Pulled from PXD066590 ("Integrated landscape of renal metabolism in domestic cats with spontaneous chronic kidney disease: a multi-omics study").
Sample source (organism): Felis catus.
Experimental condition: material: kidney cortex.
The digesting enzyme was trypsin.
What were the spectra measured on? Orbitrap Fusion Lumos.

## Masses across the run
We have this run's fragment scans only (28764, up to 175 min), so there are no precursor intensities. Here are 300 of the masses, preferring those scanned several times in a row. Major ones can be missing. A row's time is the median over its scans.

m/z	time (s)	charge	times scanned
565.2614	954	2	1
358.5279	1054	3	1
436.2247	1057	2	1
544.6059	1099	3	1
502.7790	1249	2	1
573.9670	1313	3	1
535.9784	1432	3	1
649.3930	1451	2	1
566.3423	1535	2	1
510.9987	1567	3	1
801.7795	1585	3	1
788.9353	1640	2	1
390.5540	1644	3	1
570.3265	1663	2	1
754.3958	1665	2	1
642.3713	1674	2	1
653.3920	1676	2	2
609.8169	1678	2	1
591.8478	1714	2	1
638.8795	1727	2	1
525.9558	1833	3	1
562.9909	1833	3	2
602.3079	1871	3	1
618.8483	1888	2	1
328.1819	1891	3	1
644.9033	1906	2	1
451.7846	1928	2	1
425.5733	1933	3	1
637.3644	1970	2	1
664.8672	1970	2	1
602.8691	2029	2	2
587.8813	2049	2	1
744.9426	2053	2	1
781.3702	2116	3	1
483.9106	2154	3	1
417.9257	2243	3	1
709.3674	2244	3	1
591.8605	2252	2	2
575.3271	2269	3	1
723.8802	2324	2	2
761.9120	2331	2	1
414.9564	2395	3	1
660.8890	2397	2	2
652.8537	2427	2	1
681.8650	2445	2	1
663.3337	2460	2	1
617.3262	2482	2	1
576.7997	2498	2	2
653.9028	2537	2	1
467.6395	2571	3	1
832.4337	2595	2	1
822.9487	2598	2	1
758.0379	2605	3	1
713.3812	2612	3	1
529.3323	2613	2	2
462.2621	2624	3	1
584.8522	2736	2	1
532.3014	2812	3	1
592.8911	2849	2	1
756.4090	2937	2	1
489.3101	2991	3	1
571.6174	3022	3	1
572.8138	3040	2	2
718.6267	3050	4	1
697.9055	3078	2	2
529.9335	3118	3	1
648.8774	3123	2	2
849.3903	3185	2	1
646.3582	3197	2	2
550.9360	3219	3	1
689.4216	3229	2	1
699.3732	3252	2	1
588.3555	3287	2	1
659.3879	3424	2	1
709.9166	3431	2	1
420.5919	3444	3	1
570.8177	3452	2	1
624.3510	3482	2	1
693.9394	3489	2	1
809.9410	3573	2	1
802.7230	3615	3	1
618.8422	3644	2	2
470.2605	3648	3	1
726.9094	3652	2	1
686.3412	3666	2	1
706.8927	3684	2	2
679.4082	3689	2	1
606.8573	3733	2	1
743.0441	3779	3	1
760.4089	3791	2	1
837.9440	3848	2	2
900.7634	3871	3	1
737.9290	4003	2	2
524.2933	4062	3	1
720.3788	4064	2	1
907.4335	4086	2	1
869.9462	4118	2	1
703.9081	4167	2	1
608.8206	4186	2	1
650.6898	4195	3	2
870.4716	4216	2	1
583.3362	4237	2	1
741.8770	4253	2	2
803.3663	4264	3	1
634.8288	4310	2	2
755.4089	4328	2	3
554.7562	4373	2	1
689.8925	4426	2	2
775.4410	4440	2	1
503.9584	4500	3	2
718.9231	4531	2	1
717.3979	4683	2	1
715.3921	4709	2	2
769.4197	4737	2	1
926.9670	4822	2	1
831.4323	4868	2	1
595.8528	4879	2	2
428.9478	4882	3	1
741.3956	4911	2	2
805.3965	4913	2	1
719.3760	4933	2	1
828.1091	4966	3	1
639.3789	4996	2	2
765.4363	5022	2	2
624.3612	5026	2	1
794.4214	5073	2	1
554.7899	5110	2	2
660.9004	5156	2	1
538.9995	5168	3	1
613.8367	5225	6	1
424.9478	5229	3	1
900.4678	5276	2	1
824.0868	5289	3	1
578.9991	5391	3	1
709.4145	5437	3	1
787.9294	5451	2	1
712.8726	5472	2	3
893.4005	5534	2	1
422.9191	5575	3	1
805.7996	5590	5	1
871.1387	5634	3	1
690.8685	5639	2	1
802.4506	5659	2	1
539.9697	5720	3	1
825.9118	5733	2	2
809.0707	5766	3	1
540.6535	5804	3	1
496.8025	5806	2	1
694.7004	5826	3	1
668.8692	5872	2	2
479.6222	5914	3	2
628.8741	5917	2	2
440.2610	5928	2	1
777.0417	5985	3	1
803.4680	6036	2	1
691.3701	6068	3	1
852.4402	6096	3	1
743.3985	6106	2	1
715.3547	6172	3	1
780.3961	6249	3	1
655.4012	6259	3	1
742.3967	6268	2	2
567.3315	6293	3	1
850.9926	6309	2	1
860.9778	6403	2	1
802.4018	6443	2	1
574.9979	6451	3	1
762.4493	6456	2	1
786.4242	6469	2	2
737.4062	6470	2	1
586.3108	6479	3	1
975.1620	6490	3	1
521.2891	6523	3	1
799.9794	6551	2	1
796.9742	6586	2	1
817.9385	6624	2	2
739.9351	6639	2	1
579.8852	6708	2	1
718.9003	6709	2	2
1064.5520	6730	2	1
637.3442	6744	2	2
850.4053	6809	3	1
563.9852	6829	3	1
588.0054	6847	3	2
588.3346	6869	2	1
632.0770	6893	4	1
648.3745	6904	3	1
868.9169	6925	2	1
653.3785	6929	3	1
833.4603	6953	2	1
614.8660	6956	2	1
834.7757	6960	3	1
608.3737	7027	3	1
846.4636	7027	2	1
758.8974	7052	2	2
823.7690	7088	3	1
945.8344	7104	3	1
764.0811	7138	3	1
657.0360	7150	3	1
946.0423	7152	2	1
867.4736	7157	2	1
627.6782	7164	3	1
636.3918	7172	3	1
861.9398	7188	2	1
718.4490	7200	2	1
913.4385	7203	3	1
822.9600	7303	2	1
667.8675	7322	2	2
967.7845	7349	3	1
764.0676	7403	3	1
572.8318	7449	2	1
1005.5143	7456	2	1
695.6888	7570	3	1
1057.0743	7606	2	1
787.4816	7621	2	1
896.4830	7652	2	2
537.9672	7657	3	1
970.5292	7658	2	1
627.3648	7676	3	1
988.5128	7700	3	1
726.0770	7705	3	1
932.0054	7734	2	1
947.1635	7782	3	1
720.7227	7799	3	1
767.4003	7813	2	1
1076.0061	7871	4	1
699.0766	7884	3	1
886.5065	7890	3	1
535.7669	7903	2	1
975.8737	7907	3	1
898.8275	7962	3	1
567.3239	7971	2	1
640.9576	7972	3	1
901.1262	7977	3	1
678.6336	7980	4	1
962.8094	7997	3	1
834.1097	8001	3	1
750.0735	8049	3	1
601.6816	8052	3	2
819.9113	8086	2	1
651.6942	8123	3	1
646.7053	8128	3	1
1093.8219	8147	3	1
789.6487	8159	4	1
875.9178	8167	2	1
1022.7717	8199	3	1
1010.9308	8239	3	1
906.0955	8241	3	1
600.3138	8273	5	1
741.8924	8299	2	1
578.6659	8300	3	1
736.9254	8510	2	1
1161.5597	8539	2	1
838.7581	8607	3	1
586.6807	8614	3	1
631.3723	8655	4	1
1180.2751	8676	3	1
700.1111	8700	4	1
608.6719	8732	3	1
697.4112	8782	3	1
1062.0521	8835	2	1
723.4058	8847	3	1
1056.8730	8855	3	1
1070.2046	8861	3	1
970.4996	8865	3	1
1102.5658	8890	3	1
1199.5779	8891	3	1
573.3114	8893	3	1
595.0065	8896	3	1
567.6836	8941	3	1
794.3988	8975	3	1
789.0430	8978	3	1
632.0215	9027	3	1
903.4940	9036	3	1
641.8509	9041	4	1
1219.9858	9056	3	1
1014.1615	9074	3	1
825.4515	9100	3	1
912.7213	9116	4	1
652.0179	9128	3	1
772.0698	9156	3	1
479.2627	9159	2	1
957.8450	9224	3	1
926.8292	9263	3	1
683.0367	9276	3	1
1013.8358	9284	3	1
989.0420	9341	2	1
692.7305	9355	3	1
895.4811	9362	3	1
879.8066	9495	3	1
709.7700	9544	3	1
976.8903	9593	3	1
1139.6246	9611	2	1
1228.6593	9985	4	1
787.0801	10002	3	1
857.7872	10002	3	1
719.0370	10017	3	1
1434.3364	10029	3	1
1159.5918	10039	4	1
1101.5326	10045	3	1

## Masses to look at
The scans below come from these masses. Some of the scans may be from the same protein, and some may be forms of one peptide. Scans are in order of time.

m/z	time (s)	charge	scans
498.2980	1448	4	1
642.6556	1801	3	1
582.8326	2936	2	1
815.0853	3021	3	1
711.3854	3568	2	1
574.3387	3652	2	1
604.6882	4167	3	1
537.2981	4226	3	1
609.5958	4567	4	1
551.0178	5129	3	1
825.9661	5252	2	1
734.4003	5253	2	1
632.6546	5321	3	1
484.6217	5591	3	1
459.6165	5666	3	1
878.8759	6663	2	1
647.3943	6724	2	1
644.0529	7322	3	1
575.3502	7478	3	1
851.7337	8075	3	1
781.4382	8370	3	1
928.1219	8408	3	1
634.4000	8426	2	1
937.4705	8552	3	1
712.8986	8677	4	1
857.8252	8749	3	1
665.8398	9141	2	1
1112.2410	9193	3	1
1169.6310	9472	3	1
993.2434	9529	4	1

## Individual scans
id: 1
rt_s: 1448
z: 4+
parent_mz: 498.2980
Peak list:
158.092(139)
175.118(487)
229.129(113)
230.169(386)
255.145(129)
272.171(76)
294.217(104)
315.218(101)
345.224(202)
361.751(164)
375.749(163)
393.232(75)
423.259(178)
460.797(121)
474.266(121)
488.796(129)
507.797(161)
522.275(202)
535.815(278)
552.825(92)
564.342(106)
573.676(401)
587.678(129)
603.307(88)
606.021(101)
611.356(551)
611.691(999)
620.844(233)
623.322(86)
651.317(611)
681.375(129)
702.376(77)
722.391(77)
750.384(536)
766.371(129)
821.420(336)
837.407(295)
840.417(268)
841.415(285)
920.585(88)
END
Peptide: [TMT6plex]-K[TMT6plex]YPEAGAGEK[TMT6plex]PR
Match confidence: 99%
Source protein: Aminopeptidase (ENPEP, A0ABI7YXB6)
Identified fragments: 158.092: y1-NH3+, 175.118: y1+, 230.169: cleaved tag, 255.145: y2-NH3+, 272.171: y2+, 294.217: b1++, 315.218: y3++, 375.749: b2++, 488.796: b4++, 507.797: y8++, 552.825: b6++, 573.676: b10+++, 606.021: b11+++, 620.844: y10++, 681.375: b9++, 702.376: y11++

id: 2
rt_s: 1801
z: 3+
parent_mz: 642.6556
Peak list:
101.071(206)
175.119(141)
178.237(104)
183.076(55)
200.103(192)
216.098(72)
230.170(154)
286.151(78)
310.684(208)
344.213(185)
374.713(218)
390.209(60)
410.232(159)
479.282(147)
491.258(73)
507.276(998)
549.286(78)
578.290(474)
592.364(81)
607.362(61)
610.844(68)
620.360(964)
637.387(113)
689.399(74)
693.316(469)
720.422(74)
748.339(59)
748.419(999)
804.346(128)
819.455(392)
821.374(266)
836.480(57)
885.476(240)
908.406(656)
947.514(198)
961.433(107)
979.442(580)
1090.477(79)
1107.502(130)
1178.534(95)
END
Peptide: [TMT6plex]-NYLQAQASQDSTSQR
Match confidence: 99%
Source protein: Acyl-coenzyme A oxidase (ACOX2, A0ABI7YSE2)
Identified fragments: 101.071: immonium Q, 175.119: y1+, 200.103: int(QA), 216.098: int(SQ), 230.170: cleaved tag, 286.151: y2-NH3+, 344.213: b1+, 390.209: y3+, 479.282: a2+, 491.258: y4+, 507.276: b2+, 578.290: y5+, 592.364: a3+, 620.360: b3+, 693.316: y6+, 720.422: a4+, 748.419: b4+, 804.346: y7-NH3+, 819.455: b5+, 821.374: y7+, 908.406: y8+, 947.514: b6+, 961.433: y9-H2O+, 979.442: y9+, 1090.477: y10-NH3+, 1107.502: y10+, 1178.534: y11+

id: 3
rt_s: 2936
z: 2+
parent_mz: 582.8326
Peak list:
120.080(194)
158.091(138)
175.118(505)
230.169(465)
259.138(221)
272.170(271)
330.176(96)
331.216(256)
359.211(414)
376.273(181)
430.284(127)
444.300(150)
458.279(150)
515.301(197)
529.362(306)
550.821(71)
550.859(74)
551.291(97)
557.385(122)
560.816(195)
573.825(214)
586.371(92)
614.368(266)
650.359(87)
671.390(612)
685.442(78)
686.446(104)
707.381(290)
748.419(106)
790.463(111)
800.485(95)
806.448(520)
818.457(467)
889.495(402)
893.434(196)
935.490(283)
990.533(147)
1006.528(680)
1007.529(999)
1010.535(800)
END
Peptide: [TMT6plex]-EVGVGFATR
Match confidence: 99%
Source protein: Cytosolic fatty-acid binding proteins domain-containing protein (FABP4, A0ABI7W7X0)
Identified fragments: 120.080: immonium F, 158.091: y1-NH3+, 175.118: y1+, 230.169: cleaved tag, 259.138: y2-NH3+, 330.176: y3-NH3+, 331.216: a1+, 359.211: b1+, 430.284: a2+, 458.279: b2+, 515.301: b3+, 551.291: y5+, 573.825: parent-H2O++, 586.371: a4+, 614.368: b4+, 650.359: y6+, 671.390: b5+, 707.381: y7+, 790.463: a6+, 806.448: y8+, 818.457: b6+, 889.495: b7+, 990.533: b8+

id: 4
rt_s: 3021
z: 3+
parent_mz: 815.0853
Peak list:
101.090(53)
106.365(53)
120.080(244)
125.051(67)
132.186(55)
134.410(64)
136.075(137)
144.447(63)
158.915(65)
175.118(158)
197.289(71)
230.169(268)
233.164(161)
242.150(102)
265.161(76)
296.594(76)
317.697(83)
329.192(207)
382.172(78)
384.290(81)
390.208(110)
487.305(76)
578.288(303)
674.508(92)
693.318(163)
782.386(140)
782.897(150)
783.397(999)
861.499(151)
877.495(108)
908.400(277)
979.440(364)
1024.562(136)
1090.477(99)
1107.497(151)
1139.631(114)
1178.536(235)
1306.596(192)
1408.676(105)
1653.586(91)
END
Against scan 2, the neutral mass is about 517.29 Da heavier. Recurring here: that scan's y1+, y5+, y6+, y8+, y9+, y10+ and y11+. Shifted by that mass: that scan's b1+ to 861.499 (b5+ here), b2+ to 1024.562 (b6+ here).
Peptide: FLEK[TMT6plex]NYLQAQASQDSTSQR
Match confidence: 99%
Source protein: Acyl-coenzyme A oxidase (ACOX2, A0ABI7YSE2)
Identified fragments: 120.080: immonium F, 136.075: immonium Y, 175.118: y1+, 230.169: cleaved tag, 233.164: a2+, 242.150: int(LQ), 487.305: int(EK[TMT6plex]), 578.288: y5+, 693.318: y6+, 861.499: b5+, 908.400: y8+, 979.440: y9+, 1024.562: b6+, 1090.477: y10-NH3+, 1107.497: y10+, 1178.536: y11+, 1306.596: y12+

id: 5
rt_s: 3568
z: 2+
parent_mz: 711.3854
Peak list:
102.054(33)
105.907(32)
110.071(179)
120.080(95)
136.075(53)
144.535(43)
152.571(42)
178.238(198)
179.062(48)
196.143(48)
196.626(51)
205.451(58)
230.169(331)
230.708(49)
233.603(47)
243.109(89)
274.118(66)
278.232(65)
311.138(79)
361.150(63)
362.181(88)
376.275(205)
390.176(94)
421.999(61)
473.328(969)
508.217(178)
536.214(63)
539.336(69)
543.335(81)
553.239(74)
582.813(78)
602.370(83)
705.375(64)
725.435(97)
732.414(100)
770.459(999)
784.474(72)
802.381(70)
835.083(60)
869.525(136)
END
Peptide: AGNFYVPAEPK[TMT6plex]
Match confidence: 99%
Source protein: Large ribosomal subunit protein uL30 (RPL7, A0ABI7W764)
Identified fragments: 102.054: immonium E, 120.080: immonium F, 136.075: immonium Y, 230.169: cleaved tag, 243.109: b3+, 311.138: int(FY), 362.181: a4+, 376.275: y1+, 390.176: b4+, 473.328: y2+, 536.214: b5-NH3+, 553.239: b5+, 602.370: y3+, 770.459: y5+, 802.381: b8-H2O+, 869.525: y6+

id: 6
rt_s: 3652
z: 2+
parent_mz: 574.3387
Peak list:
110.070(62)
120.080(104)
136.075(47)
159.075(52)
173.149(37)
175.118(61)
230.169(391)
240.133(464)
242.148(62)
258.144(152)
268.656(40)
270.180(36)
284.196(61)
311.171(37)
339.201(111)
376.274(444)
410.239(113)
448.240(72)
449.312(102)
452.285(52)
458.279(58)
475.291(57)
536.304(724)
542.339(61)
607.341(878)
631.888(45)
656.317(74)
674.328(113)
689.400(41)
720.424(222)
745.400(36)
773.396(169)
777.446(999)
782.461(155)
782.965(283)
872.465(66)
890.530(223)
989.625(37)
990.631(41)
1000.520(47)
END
Peptide: ASVLGLAC[Carbamidomethyl]K[TMT6plex]
Match confidence: 99%
Source protein: Aminopeptidase (ENPEP, A0ABI7YXB6)
Identified fragments: 159.075: b2+, 230.169: cleaved tag, 240.133: b3-H2O+, 242.148: int(GLA), 258.144: b3+, 270.180: int(VLG), 284.196: int(LGL), 376.274: y1+, 410.239: b5-H2O+, 536.304: y2+, 607.341: y3+, 720.424: y4+, 777.446: y5+, 890.530: y6+

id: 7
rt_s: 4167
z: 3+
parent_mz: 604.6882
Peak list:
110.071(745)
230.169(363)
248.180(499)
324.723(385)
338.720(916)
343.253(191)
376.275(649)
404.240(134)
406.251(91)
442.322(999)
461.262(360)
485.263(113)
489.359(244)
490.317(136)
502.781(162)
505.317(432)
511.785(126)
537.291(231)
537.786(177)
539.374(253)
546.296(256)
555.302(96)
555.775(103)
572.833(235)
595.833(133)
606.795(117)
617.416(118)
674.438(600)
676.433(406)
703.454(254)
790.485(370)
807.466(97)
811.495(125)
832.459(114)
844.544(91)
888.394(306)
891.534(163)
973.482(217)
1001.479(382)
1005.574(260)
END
Peptide: [TMT6plex]-LVPHMNTSVVEK[TMT6plex]
Match confidence: 99%
Source protein: Peptidase M20 dimerisation domain-containing protein (CNDP1, A0ABI7X553)
Identified fragments: 110.071: immonium H, 230.169: cleaved tag, 338.720: b4++, 343.253: b1+, 376.275: y1+, 404.240: b5++, 442.322: b2+, 461.262: b6++, 502.781: b7-H2O++, 505.317: y2+, 511.785: b7++, 539.374: b3+, 546.296: b8-H2O++, 555.302: b8++, 595.833: b9-H2O++, 676.433: b4+, 703.454: y4+, 790.485: y5+, 807.466: b5+, 891.534: y6+, 1005.574: y7+

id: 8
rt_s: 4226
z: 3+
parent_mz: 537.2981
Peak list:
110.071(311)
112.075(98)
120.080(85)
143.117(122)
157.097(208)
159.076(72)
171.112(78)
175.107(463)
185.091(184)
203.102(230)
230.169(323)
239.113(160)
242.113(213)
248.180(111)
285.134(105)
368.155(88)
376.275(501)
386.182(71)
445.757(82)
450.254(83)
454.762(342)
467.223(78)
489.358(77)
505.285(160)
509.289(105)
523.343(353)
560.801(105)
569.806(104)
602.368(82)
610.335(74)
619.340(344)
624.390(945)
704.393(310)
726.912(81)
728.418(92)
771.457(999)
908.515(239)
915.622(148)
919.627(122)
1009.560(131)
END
Peptide: TTGIVETHFTFK[TMT6plex]
Match confidence: 99%
Source protein: Guanine nucleotide-binding protein G(i) subunit alpha-2 (GNAI2, A0ABI8ARD0)
Identified fragments: 110.071: immonium H, 120.080: immonium F, 143.117: int(GI-CO), 159.076: int(TG), 171.112: int(GI), 175.107: a2+, 185.091: b2-H2O+, 203.102: b2+, 230.169: cleaved tag, 239.113: int(TH), 242.113: b3-H2O+, 285.134: int(HF), 368.155: int(ETH), 376.275: y1+, 386.182: int(THF), 445.757: y5-H2O++, 454.762: y5++, 467.223: int(VETH), 505.285: y6++, 523.343: y2+, 560.801: y7-H2O++, 569.806: y7++, 610.335: y8-H2O++, 619.340: y8++, 624.390: y3+, 704.393: y10++, 771.457: y4+, 908.515: y5+, 1009.560: y6+

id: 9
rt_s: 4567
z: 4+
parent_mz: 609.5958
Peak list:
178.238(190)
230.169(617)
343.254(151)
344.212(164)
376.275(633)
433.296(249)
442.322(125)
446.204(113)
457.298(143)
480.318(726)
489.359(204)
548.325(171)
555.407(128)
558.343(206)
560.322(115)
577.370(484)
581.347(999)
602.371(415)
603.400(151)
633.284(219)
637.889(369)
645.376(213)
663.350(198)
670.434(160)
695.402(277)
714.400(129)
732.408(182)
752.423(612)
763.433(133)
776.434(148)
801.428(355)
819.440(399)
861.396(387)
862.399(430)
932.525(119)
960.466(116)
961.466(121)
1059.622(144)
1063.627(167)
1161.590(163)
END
Peptide: [TMT6plex]-NLTSSSLNDISDK[TMT6plex]PEK[TMT6plex]
Match confidence: 99%
Source protein: Anion exchange protein (SLC4A4, A0ABI7XV37)
Identified fragments: 230.169: cleaved tag, 344.212: b1+, 376.275: y1+, 457.298: b2+, 480.318: y4++, 558.343: b3+, 560.322: int(SDK[TMT6plex]), 581.347: y6++, 602.371: y3+, 637.889: y7++, 645.376: b4+, 695.402: y8++, 714.400: b5-H2O+, 732.408: b5+, 752.423: y9++, 801.428: b6-H2O+, 819.440: b6+, 932.525: b7+, 1161.590: b9+

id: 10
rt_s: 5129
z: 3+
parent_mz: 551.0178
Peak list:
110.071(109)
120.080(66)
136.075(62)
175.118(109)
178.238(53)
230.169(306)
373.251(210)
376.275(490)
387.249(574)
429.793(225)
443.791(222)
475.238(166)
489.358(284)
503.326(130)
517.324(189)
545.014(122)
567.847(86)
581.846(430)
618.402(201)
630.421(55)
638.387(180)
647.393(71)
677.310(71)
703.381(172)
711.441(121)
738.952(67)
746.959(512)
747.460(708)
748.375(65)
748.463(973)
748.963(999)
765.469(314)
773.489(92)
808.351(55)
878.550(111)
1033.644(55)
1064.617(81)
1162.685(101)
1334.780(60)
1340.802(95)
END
Peptide: [TMT6plex]-K[TMT6plex]GEIFELK[TMT6plex]
Match confidence: 99%
Source protein: AP complex subunit beta (AP2B1, A0ABI7YT77)
Identified fragments: 120.080: immonium F, 230.169: cleaved tag, 376.275: y1+, 387.249: b3++, 443.791: b4++, 489.358: y2+, 517.324: b5++, 545.014: parent-H2O+++, 581.846: b6++, 618.402: y3+, 638.387: b7++, 747.460: y4-H2O+, 765.469: y4+, 773.489: b3+, 878.550: y5+, 1033.644: b5+, 1064.617: y7+, 1162.685: b6+

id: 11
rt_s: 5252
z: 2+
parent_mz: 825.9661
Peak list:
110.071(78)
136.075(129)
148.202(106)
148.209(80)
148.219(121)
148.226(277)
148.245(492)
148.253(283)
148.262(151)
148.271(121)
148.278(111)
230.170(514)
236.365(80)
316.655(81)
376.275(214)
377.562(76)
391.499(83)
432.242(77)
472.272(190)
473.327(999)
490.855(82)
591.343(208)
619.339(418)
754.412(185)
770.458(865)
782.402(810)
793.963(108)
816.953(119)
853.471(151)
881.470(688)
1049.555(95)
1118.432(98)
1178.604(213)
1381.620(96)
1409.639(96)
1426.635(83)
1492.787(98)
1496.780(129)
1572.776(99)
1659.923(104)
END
Relative to scan 5, this peptide measures about 229.16 Da heavier. Recurring here: that scan's y1+, y2+ and y5+. Moved by the same mass: scan 5's b3+ to 472.272, b4+ to 619.339, b5+ to 782.402.
Peptide: [TMT6plex]-AGNFYVPAEPK[TMT6plex]
Match confidence: 99%
Source protein: Large ribosomal subunit protein uL30 (RPL7, A0ABI7W764)
Identified fragments: 136.075: immonium Y, 230.170: cleaved tag, 376.275: y1+, 472.272: b3+, 473.327: y2+, 591.343: a4+, 619.339: b4+, 754.412: a5+, 770.458: y5+, 782.402: b5+, 816.953: parent-H2O++, 853.471: a6+, 881.470: b6+, 1049.555: b8+, 1178.604: b9+

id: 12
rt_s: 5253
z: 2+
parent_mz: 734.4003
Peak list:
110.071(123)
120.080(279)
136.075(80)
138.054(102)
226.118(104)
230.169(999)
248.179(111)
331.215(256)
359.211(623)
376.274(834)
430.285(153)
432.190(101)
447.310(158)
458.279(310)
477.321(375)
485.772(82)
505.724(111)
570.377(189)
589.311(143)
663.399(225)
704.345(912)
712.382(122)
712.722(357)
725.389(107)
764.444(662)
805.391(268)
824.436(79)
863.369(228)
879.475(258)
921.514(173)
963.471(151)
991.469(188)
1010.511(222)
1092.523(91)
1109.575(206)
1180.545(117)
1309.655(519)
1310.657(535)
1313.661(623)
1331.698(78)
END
Peptide: [TMT6plex]-EVMDTWTK[TMT6plex]
Match confidence: 99%
Source protein: Aminopeptidase (ENPEP, A0ABI7YXB6)
Identified fragments: 230.169: cleaved tag, 331.215: a1+, 359.211: b1+, 376.274: y1+, 430.285: a2+, 458.279: b2+, 477.321: y2+, 663.399: y3+, 704.345: b4+, 725.389: parent-H2O++, 764.444: y4+, 805.391: b5+, 879.475: y5+, 963.471: a6+, 991.469: b6+, 1010.511: y6+, 1092.523: b7+, 1109.575: y7+

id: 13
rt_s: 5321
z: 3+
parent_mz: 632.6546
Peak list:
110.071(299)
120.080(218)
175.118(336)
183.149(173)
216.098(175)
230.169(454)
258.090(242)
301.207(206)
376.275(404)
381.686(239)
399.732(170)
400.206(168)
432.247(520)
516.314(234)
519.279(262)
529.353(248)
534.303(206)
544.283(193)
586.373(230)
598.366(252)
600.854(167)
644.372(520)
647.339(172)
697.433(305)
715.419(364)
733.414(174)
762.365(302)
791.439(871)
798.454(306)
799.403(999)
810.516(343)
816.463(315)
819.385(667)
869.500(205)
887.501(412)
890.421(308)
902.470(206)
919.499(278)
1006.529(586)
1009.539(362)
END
Peptide: [TMT6plex]-AMSQDGASQFQEVIR
Match confidence: 99%
Source protein: UTP--glucose-1-phosphate uridylyltransferase (UGP2, A0ABI7VS35)
Identified fragments: 120.080: immonium F, 175.118: y1+, 216.098: int(SQ), 230.169: cleaved tag, 301.207: b1+, 432.247: b2+, 516.314: y4+, 519.279: b3+, 644.372: y5+, 647.339: b4+, 762.365: b5+, 791.439: y6+, 819.385: b6+, 890.421: b7+, 902.470: y7-NH3+, 919.499: y7+, 1006.529: y8+

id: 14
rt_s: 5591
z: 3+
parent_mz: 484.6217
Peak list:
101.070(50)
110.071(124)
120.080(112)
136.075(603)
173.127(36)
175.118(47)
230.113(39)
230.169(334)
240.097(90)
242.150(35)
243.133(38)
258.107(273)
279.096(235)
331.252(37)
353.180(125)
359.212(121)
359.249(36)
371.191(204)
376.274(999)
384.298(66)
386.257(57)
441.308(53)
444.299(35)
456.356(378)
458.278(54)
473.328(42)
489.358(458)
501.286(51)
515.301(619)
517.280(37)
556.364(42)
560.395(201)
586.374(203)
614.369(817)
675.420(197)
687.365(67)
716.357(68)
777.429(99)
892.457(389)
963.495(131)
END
Peptide: [TMT6plex]-EVGVYDALK[TMT6plex]
Match confidence: 99%
Source protein: Malate dehydrogenase, cytoplasmic (MDH1, Q7YRU4)
Identified fragments: 136.075: immonium Y, 230.169: cleaved tag, 279.096: int(YD), 359.212: b1+, 359.249: y1-NH3+, 376.274: y1+, 458.278: b2+, 489.358: y2+, 515.301: b3+, 560.395: y3+, 586.374: a4+, 614.369: b4+, 675.420: y4+, 777.429: b5+, 892.457: b6+, 963.495: b7+

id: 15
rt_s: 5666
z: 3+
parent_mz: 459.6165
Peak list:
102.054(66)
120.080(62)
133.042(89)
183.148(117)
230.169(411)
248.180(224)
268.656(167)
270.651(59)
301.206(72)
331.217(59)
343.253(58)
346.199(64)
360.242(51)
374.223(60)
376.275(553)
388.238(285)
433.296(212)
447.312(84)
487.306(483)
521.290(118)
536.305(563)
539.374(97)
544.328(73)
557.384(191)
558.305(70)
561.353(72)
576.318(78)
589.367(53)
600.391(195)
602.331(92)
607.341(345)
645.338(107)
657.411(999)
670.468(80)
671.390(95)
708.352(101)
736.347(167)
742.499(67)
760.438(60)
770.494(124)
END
Compared with scan 6, the neutral mass is about 229.16 Da heavier. Shared peaks include scan 6's y1+, y2+ and y3+. Moved by the same mass: that scan's b2+ to 388.238, b3+ to 487.306.
Peptide: [TMT6plex]-ASVLGLAC[Carbamidomethyl]K[TMT6plex]
Match confidence: 99%
Source protein: Aminopeptidase (ENPEP, A0ABI7YXB6)
Identified fragments: 133.042: immonium C(cam), 230.169: cleaved tag, 268.656: y2++, 301.206: b1+, 360.242: a2+, 376.275: y1+, 388.238: b2+, 487.306: b3+, 536.305: y2+, 600.391: b4+, 607.341: y3+, 657.411: b5+, 742.499: a6+, 770.494: b6+

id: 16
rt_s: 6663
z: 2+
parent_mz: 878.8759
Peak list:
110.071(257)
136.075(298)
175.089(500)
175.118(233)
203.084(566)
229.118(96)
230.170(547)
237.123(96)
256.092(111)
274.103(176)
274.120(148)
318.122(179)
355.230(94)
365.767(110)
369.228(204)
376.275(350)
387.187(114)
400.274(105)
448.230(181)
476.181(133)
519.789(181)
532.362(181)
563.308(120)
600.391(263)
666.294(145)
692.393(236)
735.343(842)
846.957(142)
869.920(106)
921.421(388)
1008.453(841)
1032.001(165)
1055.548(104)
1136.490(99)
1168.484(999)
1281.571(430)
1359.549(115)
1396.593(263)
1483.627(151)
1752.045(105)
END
Peptide: AMASDLC[Carbamidomethyl]SWGTELC[Carbamidomethyl]R
Match confidence: 99%
Source protein: Acyl-coenzyme A oxidase (ACOX2, A0ABI7YSE2)
Identified fragments: 175.089: a2+, 175.118: y1+, 203.084: b2+, 229.118: int(DL), 256.092: int(ASD-H2O), 274.103: int(ASD), 274.120: b3+, 318.122: y2-NH3+, 387.187: int(ASDL), 448.230: y3+, 476.181: b5+, 735.343: y6+, 921.421: y7+, 1008.453: y8+, 1168.484: y9+, 1281.571: y10+, 1396.593: y11+, 1483.627: y12+

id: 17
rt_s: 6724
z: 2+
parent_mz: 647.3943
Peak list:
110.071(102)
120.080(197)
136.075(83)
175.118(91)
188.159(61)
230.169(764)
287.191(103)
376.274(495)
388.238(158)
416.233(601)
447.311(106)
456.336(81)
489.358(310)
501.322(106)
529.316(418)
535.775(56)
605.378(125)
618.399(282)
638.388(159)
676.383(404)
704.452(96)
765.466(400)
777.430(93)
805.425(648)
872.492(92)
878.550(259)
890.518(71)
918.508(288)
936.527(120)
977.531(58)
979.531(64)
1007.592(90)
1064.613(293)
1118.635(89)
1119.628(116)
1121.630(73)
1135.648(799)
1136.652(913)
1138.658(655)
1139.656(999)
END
Relative to scan 10, the neutral mass is about 357.26 Da lighter. Recurring here: that scan's y1+, y2+, y3+, y4+ and y5+. Moved by the same mass: scan 10's b3+ to 416.233 (b2+ here), b5+ to 676.383 (b4+ here), b6+ to 805.425 (b5+ here).
Peptide: [TMT6plex]-GEIFELK[TMT6plex]
Match confidence: 99%
Source protein: AP complex subunit beta (AP2B1, A0ABI7YT77)
Identified fragments: 120.080: immonium F, 230.169: cleaved tag, 287.191: b1+, 376.274: y1+, 388.238: a2+, 416.233: b2+, 489.358: y2+, 501.322: a3+, 529.316: b3+, 618.399: y3+, 638.388: parent-H2O++, 676.383: b4+, 765.466: y4+, 777.430: a5+, 805.425: b5+, 878.550: y5+, 890.518: a6+, 918.508: b6+, 1007.592: y6+

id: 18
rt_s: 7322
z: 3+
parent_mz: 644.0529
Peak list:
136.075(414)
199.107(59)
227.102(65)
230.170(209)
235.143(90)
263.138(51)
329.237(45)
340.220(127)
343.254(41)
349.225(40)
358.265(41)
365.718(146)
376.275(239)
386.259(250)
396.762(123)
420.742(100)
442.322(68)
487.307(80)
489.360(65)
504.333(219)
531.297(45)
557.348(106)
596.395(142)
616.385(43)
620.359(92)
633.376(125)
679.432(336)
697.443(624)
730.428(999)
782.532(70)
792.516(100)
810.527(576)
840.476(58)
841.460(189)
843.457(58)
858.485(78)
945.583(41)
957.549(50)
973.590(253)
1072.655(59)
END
Peptide: [TMT6plex]-GVPLTIYVQPEQK[TMT6plex]
Match confidence: 99%
Source protein: Aminopeptidase (ENPEP, A0ABI7YXB6)
Identified fragments: 136.075: immonium Y, 199.107: int(PE-CO), 227.102: int(PE), 230.170: cleaved tag, 235.143: int(YV-CO), 263.138: int(YV), 358.265: a2+, 365.718: y4++, 376.275: y1+, 386.259: b2+, 420.742: y5-H2O++, 487.307: y2-NH3+, 504.333: y2+, 596.395: b4+, 633.376: y3+, 679.432: b5-H2O+, 697.443: b5+, 730.428: y4+, 782.532: a6+, 792.516: b6-H2O+, 810.527: b6+, 840.476: y5-H2O+, 841.460: y5-NH3+, 858.485: y5+, 957.549: y6+, 973.590: b7+, 1072.655: b8+

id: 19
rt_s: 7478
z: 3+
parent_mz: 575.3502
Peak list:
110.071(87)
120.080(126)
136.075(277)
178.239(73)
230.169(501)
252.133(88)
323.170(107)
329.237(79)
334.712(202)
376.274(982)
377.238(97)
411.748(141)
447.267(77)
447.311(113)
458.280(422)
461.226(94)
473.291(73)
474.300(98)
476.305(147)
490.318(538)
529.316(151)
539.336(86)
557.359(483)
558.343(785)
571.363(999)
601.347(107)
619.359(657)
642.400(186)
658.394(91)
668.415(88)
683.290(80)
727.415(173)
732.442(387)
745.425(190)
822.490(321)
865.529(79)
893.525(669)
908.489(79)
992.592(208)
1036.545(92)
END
Peptide: [TMT6plex]-IDIPPGAVLENK[TMT6plex]
Match confidence: 99%
Source protein: UTP--glucose-1-phosphate uridylyltransferase (UGP2, A0ABI7VS35)
Identified fragments: 230.169: cleaved tag, 252.133: int(PPG), 323.170: int(PPGA), 376.274: y1+, 458.280: b2+, 473.291: y2-NH3+, 490.318: y2+, 571.363: b3+, 601.347: y3-H2O+, 619.359: y3+, 668.415: b4+, 732.442: y4+, 822.490: b6+, 865.529: a7+, 893.525: b7+, 992.592: b8+

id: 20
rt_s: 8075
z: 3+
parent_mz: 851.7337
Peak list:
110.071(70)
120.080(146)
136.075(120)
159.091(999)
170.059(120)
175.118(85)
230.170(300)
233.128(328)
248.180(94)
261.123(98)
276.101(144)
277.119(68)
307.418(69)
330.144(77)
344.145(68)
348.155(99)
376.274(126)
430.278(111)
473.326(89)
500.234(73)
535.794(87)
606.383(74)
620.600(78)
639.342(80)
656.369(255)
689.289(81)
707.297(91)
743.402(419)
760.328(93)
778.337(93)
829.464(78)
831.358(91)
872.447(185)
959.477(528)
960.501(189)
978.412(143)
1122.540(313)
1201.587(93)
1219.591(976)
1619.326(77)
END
Peptide: AAGSSGFEAAEVAWPYSESPEALAR
Match confidence: 90%
Source protein: Hydroxypyruvate isomerase (putative) (HYI, A0ABI8AF89)
Identified fragments: 120.080: immonium F, 136.075: immonium Y, 159.091: immonium W, 175.118: y1+, 233.128: int(PY-CO), 261.123: int(PY), 277.119: int(FE), 330.144: int(FEA-H2O), 348.155: int(FEA), 430.278: y4+, 639.342: y6-NH3+, 656.369: y6+, 689.289: b8-H2O+, 707.297: b8+, 743.402: y7+, 760.328: b9-H2O+, 778.337: b9+, 831.358: b10-H2O+, 872.447: y8+, 959.477: y9+, 978.412: b11+, 1122.540: y10+, 1201.587: y11-H2O+, 1219.591: y11+

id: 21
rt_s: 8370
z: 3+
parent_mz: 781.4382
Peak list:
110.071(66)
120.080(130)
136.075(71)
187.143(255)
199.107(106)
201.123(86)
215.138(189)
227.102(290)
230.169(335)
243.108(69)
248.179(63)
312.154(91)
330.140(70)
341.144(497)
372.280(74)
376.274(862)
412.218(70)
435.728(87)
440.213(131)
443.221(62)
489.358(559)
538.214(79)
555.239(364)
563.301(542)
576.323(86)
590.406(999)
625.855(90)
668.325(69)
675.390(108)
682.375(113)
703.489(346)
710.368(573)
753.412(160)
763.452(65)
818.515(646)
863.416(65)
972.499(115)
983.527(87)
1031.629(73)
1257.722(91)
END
Peptide: TILSNQTVDIPENVDITLK[TMT6plex]
Match confidence: 99%
Source protein: Large ribosomal subunit protein uL6 (RPL9, A0ABI7YIU2)
Identified fragments: 187.143: a2+, 199.107: int(PE-CO), 201.123: int(LS), 215.138: b2+, 227.102: int(PE), 230.169: cleaved tag, 243.108: int(NQ), 330.140: int(SNQ), 341.144: int(PEN), 376.274: y1+, 440.213: int(PENV), 443.221: int(LSNQ), 489.358: y2+, 555.239: int(PENVD), 590.406: y3+, 668.325: int(PENVDI), 703.489: y4+, 818.515: y5+, 972.499: b9+, 1031.629: y7+, 1257.722: y9+

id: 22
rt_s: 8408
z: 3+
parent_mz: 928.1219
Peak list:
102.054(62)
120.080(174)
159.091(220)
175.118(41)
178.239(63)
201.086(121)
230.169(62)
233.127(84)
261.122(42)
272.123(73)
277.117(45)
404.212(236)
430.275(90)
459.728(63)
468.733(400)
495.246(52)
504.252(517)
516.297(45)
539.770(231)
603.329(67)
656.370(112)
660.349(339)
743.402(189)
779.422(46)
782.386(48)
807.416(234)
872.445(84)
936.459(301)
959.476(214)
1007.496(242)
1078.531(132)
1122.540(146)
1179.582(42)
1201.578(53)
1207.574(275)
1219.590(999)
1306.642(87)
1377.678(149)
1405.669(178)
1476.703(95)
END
Compared with scan 20, the neutral mass is about 229.16 Da heavier. The peaks in common include that scan's y1+, y4+, y6+, y7+, y8+, y9+, y10+ and y11+. Shifted by that mass: that scan's b8+ to 936.459, b9+ to 1007.496, b11+ to 1207.574.
Peptide: [TMT6plex]-AAGSSGFEAAEVAWPYSESPEALAR
Match confidence: 99%
Source protein: Hydroxypyruvate isomerase (putative) (HYI, A0ABI8AF89)
Identified fragments: 102.054: immonium E, 120.080: immonium F, 159.091: immonium W, 175.118: y1+, 201.086: int(EA), 230.169: cleaved tag, 233.127: int(PY-CO), 261.122: int(PY), 272.123: int(EAA), 277.117: int(FE), 430.275: y4+, 516.297: b4+, 603.329: b5+, 656.370: y6+, 660.349: b6+, 743.402: y7+, 779.422: a7+, 807.416: b7+, 872.445: y8+, 936.459: b8+, 959.476: y9+, 1007.496: b9+, 1078.531: b10+, 1122.540: y10+, 1179.582: a11+, 1201.578: y11-H2O+, 1207.574: b11+, 1219.590: y11+, 1306.642: b12+, 1377.678: b13+, 1405.669: y12+, 1476.703: y13+

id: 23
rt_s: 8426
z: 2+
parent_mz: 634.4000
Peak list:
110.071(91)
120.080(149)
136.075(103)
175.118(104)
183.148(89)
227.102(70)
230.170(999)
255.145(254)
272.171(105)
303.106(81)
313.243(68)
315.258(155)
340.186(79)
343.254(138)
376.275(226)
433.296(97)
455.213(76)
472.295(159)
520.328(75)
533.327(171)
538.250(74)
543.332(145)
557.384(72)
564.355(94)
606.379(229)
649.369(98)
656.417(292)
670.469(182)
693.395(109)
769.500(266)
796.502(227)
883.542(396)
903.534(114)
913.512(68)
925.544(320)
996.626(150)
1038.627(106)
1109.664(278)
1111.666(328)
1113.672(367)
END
Peptide: [TMT6plex]-IEALLNLPR
Match confidence: 99%
Source protein: Complex I assembly factor TIMMDC1, mitochondrial (A0ABI7Y7D1)
Identified fragments: 175.118: y1+, 230.170: cleaved tag, 255.145: y2-NH3+, 272.171: y2+, 315.258: a1+, 343.254: b1+, 472.295: b2+, 543.332: b3+, 656.417: b4+, 769.500: b5+, 796.502: y7+, 883.542: b6+, 925.544: y8+, 996.626: b7+

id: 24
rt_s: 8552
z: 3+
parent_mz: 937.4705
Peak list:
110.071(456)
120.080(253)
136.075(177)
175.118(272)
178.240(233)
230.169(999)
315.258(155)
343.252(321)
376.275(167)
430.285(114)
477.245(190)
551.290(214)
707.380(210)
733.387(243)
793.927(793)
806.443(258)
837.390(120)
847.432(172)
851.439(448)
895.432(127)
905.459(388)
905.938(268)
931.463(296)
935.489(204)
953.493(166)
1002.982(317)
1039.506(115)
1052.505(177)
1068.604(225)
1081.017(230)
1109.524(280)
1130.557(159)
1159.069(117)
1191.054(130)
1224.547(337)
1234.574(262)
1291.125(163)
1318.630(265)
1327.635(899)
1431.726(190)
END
Compared with scan 3, this peptide measures about 1645.74 Da heavier. Shared peaks include that scan's y1+, y5+, y7+ and y8+.
Peptide: [TMT6plex]-LSSSENFDDYMK[TMT6plex]EVGVGFATR
Match confidence: 99%
Source protein: Cytosolic fatty-acid binding proteins domain-containing protein (FABP4, A0ABI7W7X0)
Identified fragments: 120.080: immonium F, 136.075: immonium Y, 175.118: y1+, 230.169: cleaved tag, 315.258: a1+, 343.252: b1+, 430.285: b2+, 477.245: y4-NH3+, 551.290: y5+, 707.380: y7+, 733.387: b5+, 793.927: y12++, 806.443: y8+, 847.432: b6+, 851.439: y13++, 931.463: parent-H2O+++, 935.489: y9+, 1002.982: b13++, 1039.506: y16++, 1052.505: b14++, 1081.017: b15++, 1109.524: b8+, 1130.557: b16++, 1159.069: b17++, 1191.054: y19++, 1224.547: b9+, 1234.574: y20++, 1318.630: b20++

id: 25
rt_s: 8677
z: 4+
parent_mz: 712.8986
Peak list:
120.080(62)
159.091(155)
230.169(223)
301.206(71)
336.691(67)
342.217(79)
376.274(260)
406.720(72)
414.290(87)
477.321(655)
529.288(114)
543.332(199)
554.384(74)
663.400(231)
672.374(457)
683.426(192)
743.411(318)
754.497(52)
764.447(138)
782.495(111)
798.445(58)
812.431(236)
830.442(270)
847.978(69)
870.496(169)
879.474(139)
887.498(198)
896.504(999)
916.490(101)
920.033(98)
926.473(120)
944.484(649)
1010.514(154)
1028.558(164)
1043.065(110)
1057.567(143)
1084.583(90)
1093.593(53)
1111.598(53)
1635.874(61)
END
Relative to scan 12, this peptide measures about 1380.78 Da heavier. Recurring here: scan 12's y1+, y2+, y3+, y4+, y5+ and y6+.
Peptide: [TMT6plex]-ALEEASNLPVK[TMT6plex]EVMDTWTK[TMT6plex]
Match confidence: 99%
Source protein: Aminopeptidase (ENPEP, A0ABI7YXB6)
Identified fragments: 159.091: immonium W, 230.169: cleaved tag, 301.206: b1+, 376.274: y1+, 414.290: b2+, 477.321: y2+, 543.332: b3+, 554.384: int(PVK[TMT6plex]), 663.400: y3+, 672.374: b4+, 683.426: int(PVK[TMT6plex]E), 743.411: b5+, 764.447: y4+, 782.495: int(PVK[TMT6plex]EV), 798.445: y9++, 812.431: y17+++, 830.442: b6+, 847.978: y10++, 870.496: b12++, 879.474: y5+, 887.498: y11-H2O++, 896.504: y11++, 916.490: a7+, 920.033: b13++, 926.473: b7-H2O+, 944.484: b7+, 1010.514: y6+, 1043.065: b15++, 1057.567: b8+, 1084.583: b16-H2O++, 1093.593: b16++

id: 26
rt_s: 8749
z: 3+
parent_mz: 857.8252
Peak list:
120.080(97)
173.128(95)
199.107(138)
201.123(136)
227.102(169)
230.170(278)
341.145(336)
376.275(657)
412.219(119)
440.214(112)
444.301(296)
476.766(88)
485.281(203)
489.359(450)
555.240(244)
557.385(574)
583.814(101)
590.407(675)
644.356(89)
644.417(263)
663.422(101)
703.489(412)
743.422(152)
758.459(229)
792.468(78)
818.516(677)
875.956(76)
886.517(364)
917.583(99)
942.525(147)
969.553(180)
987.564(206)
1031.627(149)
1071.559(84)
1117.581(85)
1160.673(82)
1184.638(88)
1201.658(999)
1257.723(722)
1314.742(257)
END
Against scan 21, the neutral mass is about 229.16 Da heavier. Shared peaks include that scan's y1+, y2+, y3+, y4+, y5+, y7+ and y9+. Shifted by that mass: that scan's b2+ to 444.301, b9+ to 1201.658.
Peptide: [TMT6plex]-TILSNQTVDIPENVDITLK[TMT6plex]
Match confidence: 99%
Source protein: Large ribosomal subunit protein uL6 (RPL9, A0ABI7YIU2)
Identified fragments: 173.128: int(LS-CO), 199.107: int(PE-CO), 201.123: int(LS), 227.102: int(PE), 230.170: cleaved tag, 341.145: int(PEN), 376.275: y1+, 440.214: int(PENV), 444.301: b2+, 489.359: y2+, 555.240: int(PENVD), 557.385: b3+, 590.407: y3+, 644.417: b4+, 703.489: y4+, 743.422: y11++, 758.459: b5+, 818.516: y5+, 886.517: b6+, 917.583: y6+, 969.553: b7-H2O+, 987.564: b7+, 1031.627: y7+, 1160.673: y8+, 1184.638: b9-NH3+, 1201.658: b9+, 1257.723: y9+, 1314.742: b10+

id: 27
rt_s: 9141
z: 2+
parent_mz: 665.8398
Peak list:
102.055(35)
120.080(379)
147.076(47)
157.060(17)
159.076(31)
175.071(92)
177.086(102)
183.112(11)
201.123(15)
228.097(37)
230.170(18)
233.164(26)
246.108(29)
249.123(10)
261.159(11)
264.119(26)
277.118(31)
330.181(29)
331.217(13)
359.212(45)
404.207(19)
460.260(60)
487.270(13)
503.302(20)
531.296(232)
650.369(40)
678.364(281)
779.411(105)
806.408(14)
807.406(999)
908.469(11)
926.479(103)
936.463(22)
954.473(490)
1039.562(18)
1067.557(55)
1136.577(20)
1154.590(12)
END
Peptide: [TMT6plex]-ETAFEFLSSA
Match confidence: 99%
Source protein: Malate dehydrogenase, cytoplasmic (MDH1, Q7YRU4)
Identified fragments: 102.055: immonium E, 120.080: immonium F, 147.076: int(SS-CO), 157.060: int(SS-H2O), 159.076: y2-H2O+, 175.071: int(SS), 177.086: y2+, 183.112: int(LS-H2O), 201.123: int(LS), 230.170: cleaved tag, 233.164: int(FL-CO), 246.108: y3-H2O+, 249.123: int(FE-CO), 261.159: int(FL), 264.119: y3+, 277.118: int(FE), 331.217: a1+, 359.212: b1+, 460.260: b2+, 503.302: a3+, 531.296: b3+, 650.369: a4+, 678.364: b4+, 779.411: a5+, 807.406: b5+, 926.479: a6+, 936.463: b6-H2O+, 954.473: b6+, 1039.562: a7+, 1067.557: b7+, 1136.577: b8-H2O+, 1154.590: b8+

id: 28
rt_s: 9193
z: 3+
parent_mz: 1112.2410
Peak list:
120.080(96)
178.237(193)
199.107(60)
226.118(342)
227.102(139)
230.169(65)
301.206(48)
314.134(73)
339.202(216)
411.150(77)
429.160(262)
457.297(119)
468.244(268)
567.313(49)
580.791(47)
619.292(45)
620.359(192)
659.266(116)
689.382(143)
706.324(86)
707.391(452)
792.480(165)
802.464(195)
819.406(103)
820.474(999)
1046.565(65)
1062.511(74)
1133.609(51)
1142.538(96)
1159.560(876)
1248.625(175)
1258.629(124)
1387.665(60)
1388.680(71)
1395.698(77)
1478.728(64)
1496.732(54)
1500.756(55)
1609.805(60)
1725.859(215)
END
Peptide: [TMT6plex]-AGVYSLPESDFTLPQLEVPGWLSSGHYR
Match confidence: 99%
Source protein: MD-2-related lipid-recognition domain-containing protein (GM2A, A0ABI7ZVF6)
Identified fragments: 120.080: immonium F, 199.107: int(PE-CO), 226.118: int(PQ), 227.102: int(PE), 230.169: cleaved tag, 301.206: b1+, 314.134: int(PES), 339.202: int(LPQ), 429.160: int(PESD), 457.297: b3+, 468.244: int(PQLE), 567.313: int(PQLEV), 619.292: y5+, 620.359: b4+, 689.382: b5-H2O+, 706.324: y6+, 707.391: b5+, 792.480: a6+, 802.464: b6-H2O+, 819.406: y7+, 820.474: b6+, 1046.565: b8+, 1062.511: y9+, 1133.609: b9+, 1142.538: y10-NH3+, 1159.560: y10+, 1248.625: b10+, 1258.629: y11+, 1387.665: y12+, 1388.680: y12+ isotope, 1395.698: b11+, 1478.728: b12-H2O+, 1496.732: b12+, 1500.756: y13+, 1609.805: b13+, 1725.859: y15+

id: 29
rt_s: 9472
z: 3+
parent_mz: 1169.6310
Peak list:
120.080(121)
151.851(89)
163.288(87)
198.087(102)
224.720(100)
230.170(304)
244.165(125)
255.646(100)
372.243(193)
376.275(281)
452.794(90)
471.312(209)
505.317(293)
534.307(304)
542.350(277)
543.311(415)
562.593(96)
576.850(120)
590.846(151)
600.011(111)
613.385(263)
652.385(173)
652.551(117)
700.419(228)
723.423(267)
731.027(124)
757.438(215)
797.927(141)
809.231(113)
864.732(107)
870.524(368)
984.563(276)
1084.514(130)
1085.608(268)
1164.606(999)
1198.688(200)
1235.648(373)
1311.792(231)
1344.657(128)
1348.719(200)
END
Peptide: [TMT6plex]-AAVAASGLNTLLEGDGQFTLLAPTNEAFEK[TMT6plex]
Match confidence: 99%
Source protein: Transforming growth factor-beta-induced protein ig-h3 (TGFBI, A0ABI7XVU6)
Identified fragments: 120.080: immonium F, 230.170: cleaved tag, 372.243: b2+, 376.275: y1+, 471.312: b3+, 505.317: y2+, 542.350: b4+, 613.385: b5+, 652.385: y3+, 700.419: b6+, 723.423: y4+, 757.438: b7+, 870.524: b8+, 984.563: b9+, 1085.608: b10+, 1164.606: y8+, 1198.688: b11+, 1235.648: y9+, 1311.792: b12+, 1348.719: y10+

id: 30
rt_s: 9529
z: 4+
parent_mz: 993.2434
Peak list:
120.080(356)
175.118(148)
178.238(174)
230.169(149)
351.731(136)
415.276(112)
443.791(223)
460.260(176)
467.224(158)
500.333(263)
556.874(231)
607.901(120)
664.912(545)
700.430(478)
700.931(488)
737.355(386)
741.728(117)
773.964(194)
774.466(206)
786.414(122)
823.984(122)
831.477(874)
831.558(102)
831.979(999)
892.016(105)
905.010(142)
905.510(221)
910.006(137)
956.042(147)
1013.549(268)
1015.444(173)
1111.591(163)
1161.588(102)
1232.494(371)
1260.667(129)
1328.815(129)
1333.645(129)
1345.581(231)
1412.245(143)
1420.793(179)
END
Peptide: [TMT6plex]-K[TMT6plex]DAILLTDAFDFTDQSLNSALGC[Carbamidomethyl]YDGNVYER
Match confidence: 99%
Source protein: Acyl-coenzyme A oxidase (ACOX2, A0ABI7YSE2)
Identified fragments: 120.080: immonium F, 175.118: y1+, 230.169: cleaved tag, 351.731: b2++, 443.791: b4++, 467.224: y3+, 500.333: b5++, 556.874: b6++, 664.912: b8++, 700.430: b9++, 700.931: b9++ isotope, 737.355: y6+, 773.964: b10++, 774.466: b10++ isotope, 831.477: b11++, 831.979: b11++ isotope, 905.010: b12++, 905.510: b12++ isotope, 1015.444: y8+, 1111.591: b16-H2O++, 1232.494: y10+, 1328.815: b8+, 1345.581: y11+

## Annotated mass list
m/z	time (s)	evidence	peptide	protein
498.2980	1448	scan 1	[TMT6plex]-K[TMT6plex]YPEAGAGEK[TMT6plex]PR	ENPEP
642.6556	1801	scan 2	[TMT6plex]-NYLQAQASQDSTSQR	ACOX2
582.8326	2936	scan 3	[TMT6plex]-EVGVGFATR	FABP4
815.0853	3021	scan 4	FLEK[TMT6plex]NYLQAQASQDSTSQR	ACOX2
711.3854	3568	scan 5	AGNFYVPAEPK[TMT6plex]	RPL7
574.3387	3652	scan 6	ASVLGLAC[Carbamidomethyl]K[TMT6plex]	ENPEP
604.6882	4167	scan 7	[TMT6plex]-LVPHMNTSVVEK[TMT6plex]	CNDP1
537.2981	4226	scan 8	TTGIVETHFTFK[TMT6plex]	GNAI2
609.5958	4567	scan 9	[TMT6plex]-NLTSSSLNDISDK[TMT6plex]PEK[TMT6plex]	SLC4A4
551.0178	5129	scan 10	[TMT6plex]-K[TMT6plex]GEIFELK[TMT6plex]	AP2B1
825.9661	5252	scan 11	[TMT6plex]-AGNFYVPAEPK[TMT6plex]	RPL7
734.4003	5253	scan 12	[TMT6plex]-EVMDTWTK[TMT6plex]	ENPEP
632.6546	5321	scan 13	[TMT6plex]-AMSQDGASQFQEVIR	UGP2
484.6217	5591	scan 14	[TMT6plex]-EVGVYDALK[TMT6plex]	MDH1
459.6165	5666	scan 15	[TMT6plex]-ASVLGLAC[Carbamidomethyl]K[TMT6plex]	ENPEP
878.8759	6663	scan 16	AMASDLC[Carbamidomethyl]SWGTELC[Carbamidomethyl]R	ACOX2
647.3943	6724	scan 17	[TMT6plex]-GEIFELK[TMT6plex]	AP2B1
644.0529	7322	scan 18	[TMT6plex]-GVPLTIYVQPEQK[TMT6plex]	ENPEP
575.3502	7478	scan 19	[TMT6plex]-IDIPPGAVLENK[TMT6plex]	UGP2
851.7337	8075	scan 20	AAGSSGFEAAEVAWPYSESPEALAR	HYI
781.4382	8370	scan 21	TILSNQTVDIPENVDITLK[TMT6plex]	RPL9
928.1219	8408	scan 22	[TMT6plex]-AAGSSGFEAAEVAWPYSESPEALAR	HYI
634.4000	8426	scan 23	[TMT6plex]-IEALLNLPR	Complex I assembly factor TIMMDC1, mitochondrial (A0ABI7Y7D1)
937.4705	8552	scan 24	[TMT6plex]-LSSSENFDDYMK[TMT6plex]EVGVGFATR	FABP4
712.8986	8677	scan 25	[TMT6plex]-ALEEASNLPVK[TMT6plex]EVMDTWTK[TMT6plex]	ENPEP
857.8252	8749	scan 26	[TMT6plex]-TILSNQTVDIPENVDITLK[TMT6plex]	RPL9
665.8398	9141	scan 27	[TMT6plex]-ETAFEFLSSA	MDH1
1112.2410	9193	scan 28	[TMT6plex]-AGVYSLPESDFTLPQLEVPGWLSSGHYR	GM2A
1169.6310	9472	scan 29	[TMT6plex]-AAVAASGLNTLLEGDGQFTLLAPTNEAFEK[TMT6plex]	TGFBI
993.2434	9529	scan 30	[TMT6plex]-K[TMT6plex]DAILLTDAFDFTDQSLNSALGC[Carbamidomethyl]YDGNVYER	ACOX2

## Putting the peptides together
- Scans 1, 6, 12, 15, 18 and 25: 5 peptides of Aminopeptidase (ENPEP, A0ABI7YXB6). These scans cover residues 299-311, 517-535, 741-749 and 909-920 of its 952 residues.
- Scans 2, 4, 16 and 30: 4 peptides of Acyl-coenzyme A oxidase (ACOX2, A0ABI7YSE2). These scans cover residues 395-409, 450-468 and 618-648 of its 681 residues.
- Scans 3 and 24: 2 peptides of Cytosolic fatty-acid binding proteins domain-containing protein (FABP4, A0ABI7W7X0). These scans cover residues 11-31 of its 132 residues.
- Scans 10 and 17: 2 peptides of AP complex subunit beta (AP2B1, A0ABI7YT77). These scans cover residues 12-19 of its 951 residues.
- Scans 13 and 19: 2 peptides of UTP--glucose-1-phosphate uridylyltransferase (UGP2, A0ABI7VS35). These scans cover residues 11-25 and 486-497 of its 508 residues.
- Scans 14 and 27: 2 peptides of Malate dehydrogenase, cytoplasmic (MDH1, Q7YRU4). These scans cover residues 206-214 and 325-334 of its 334 residues.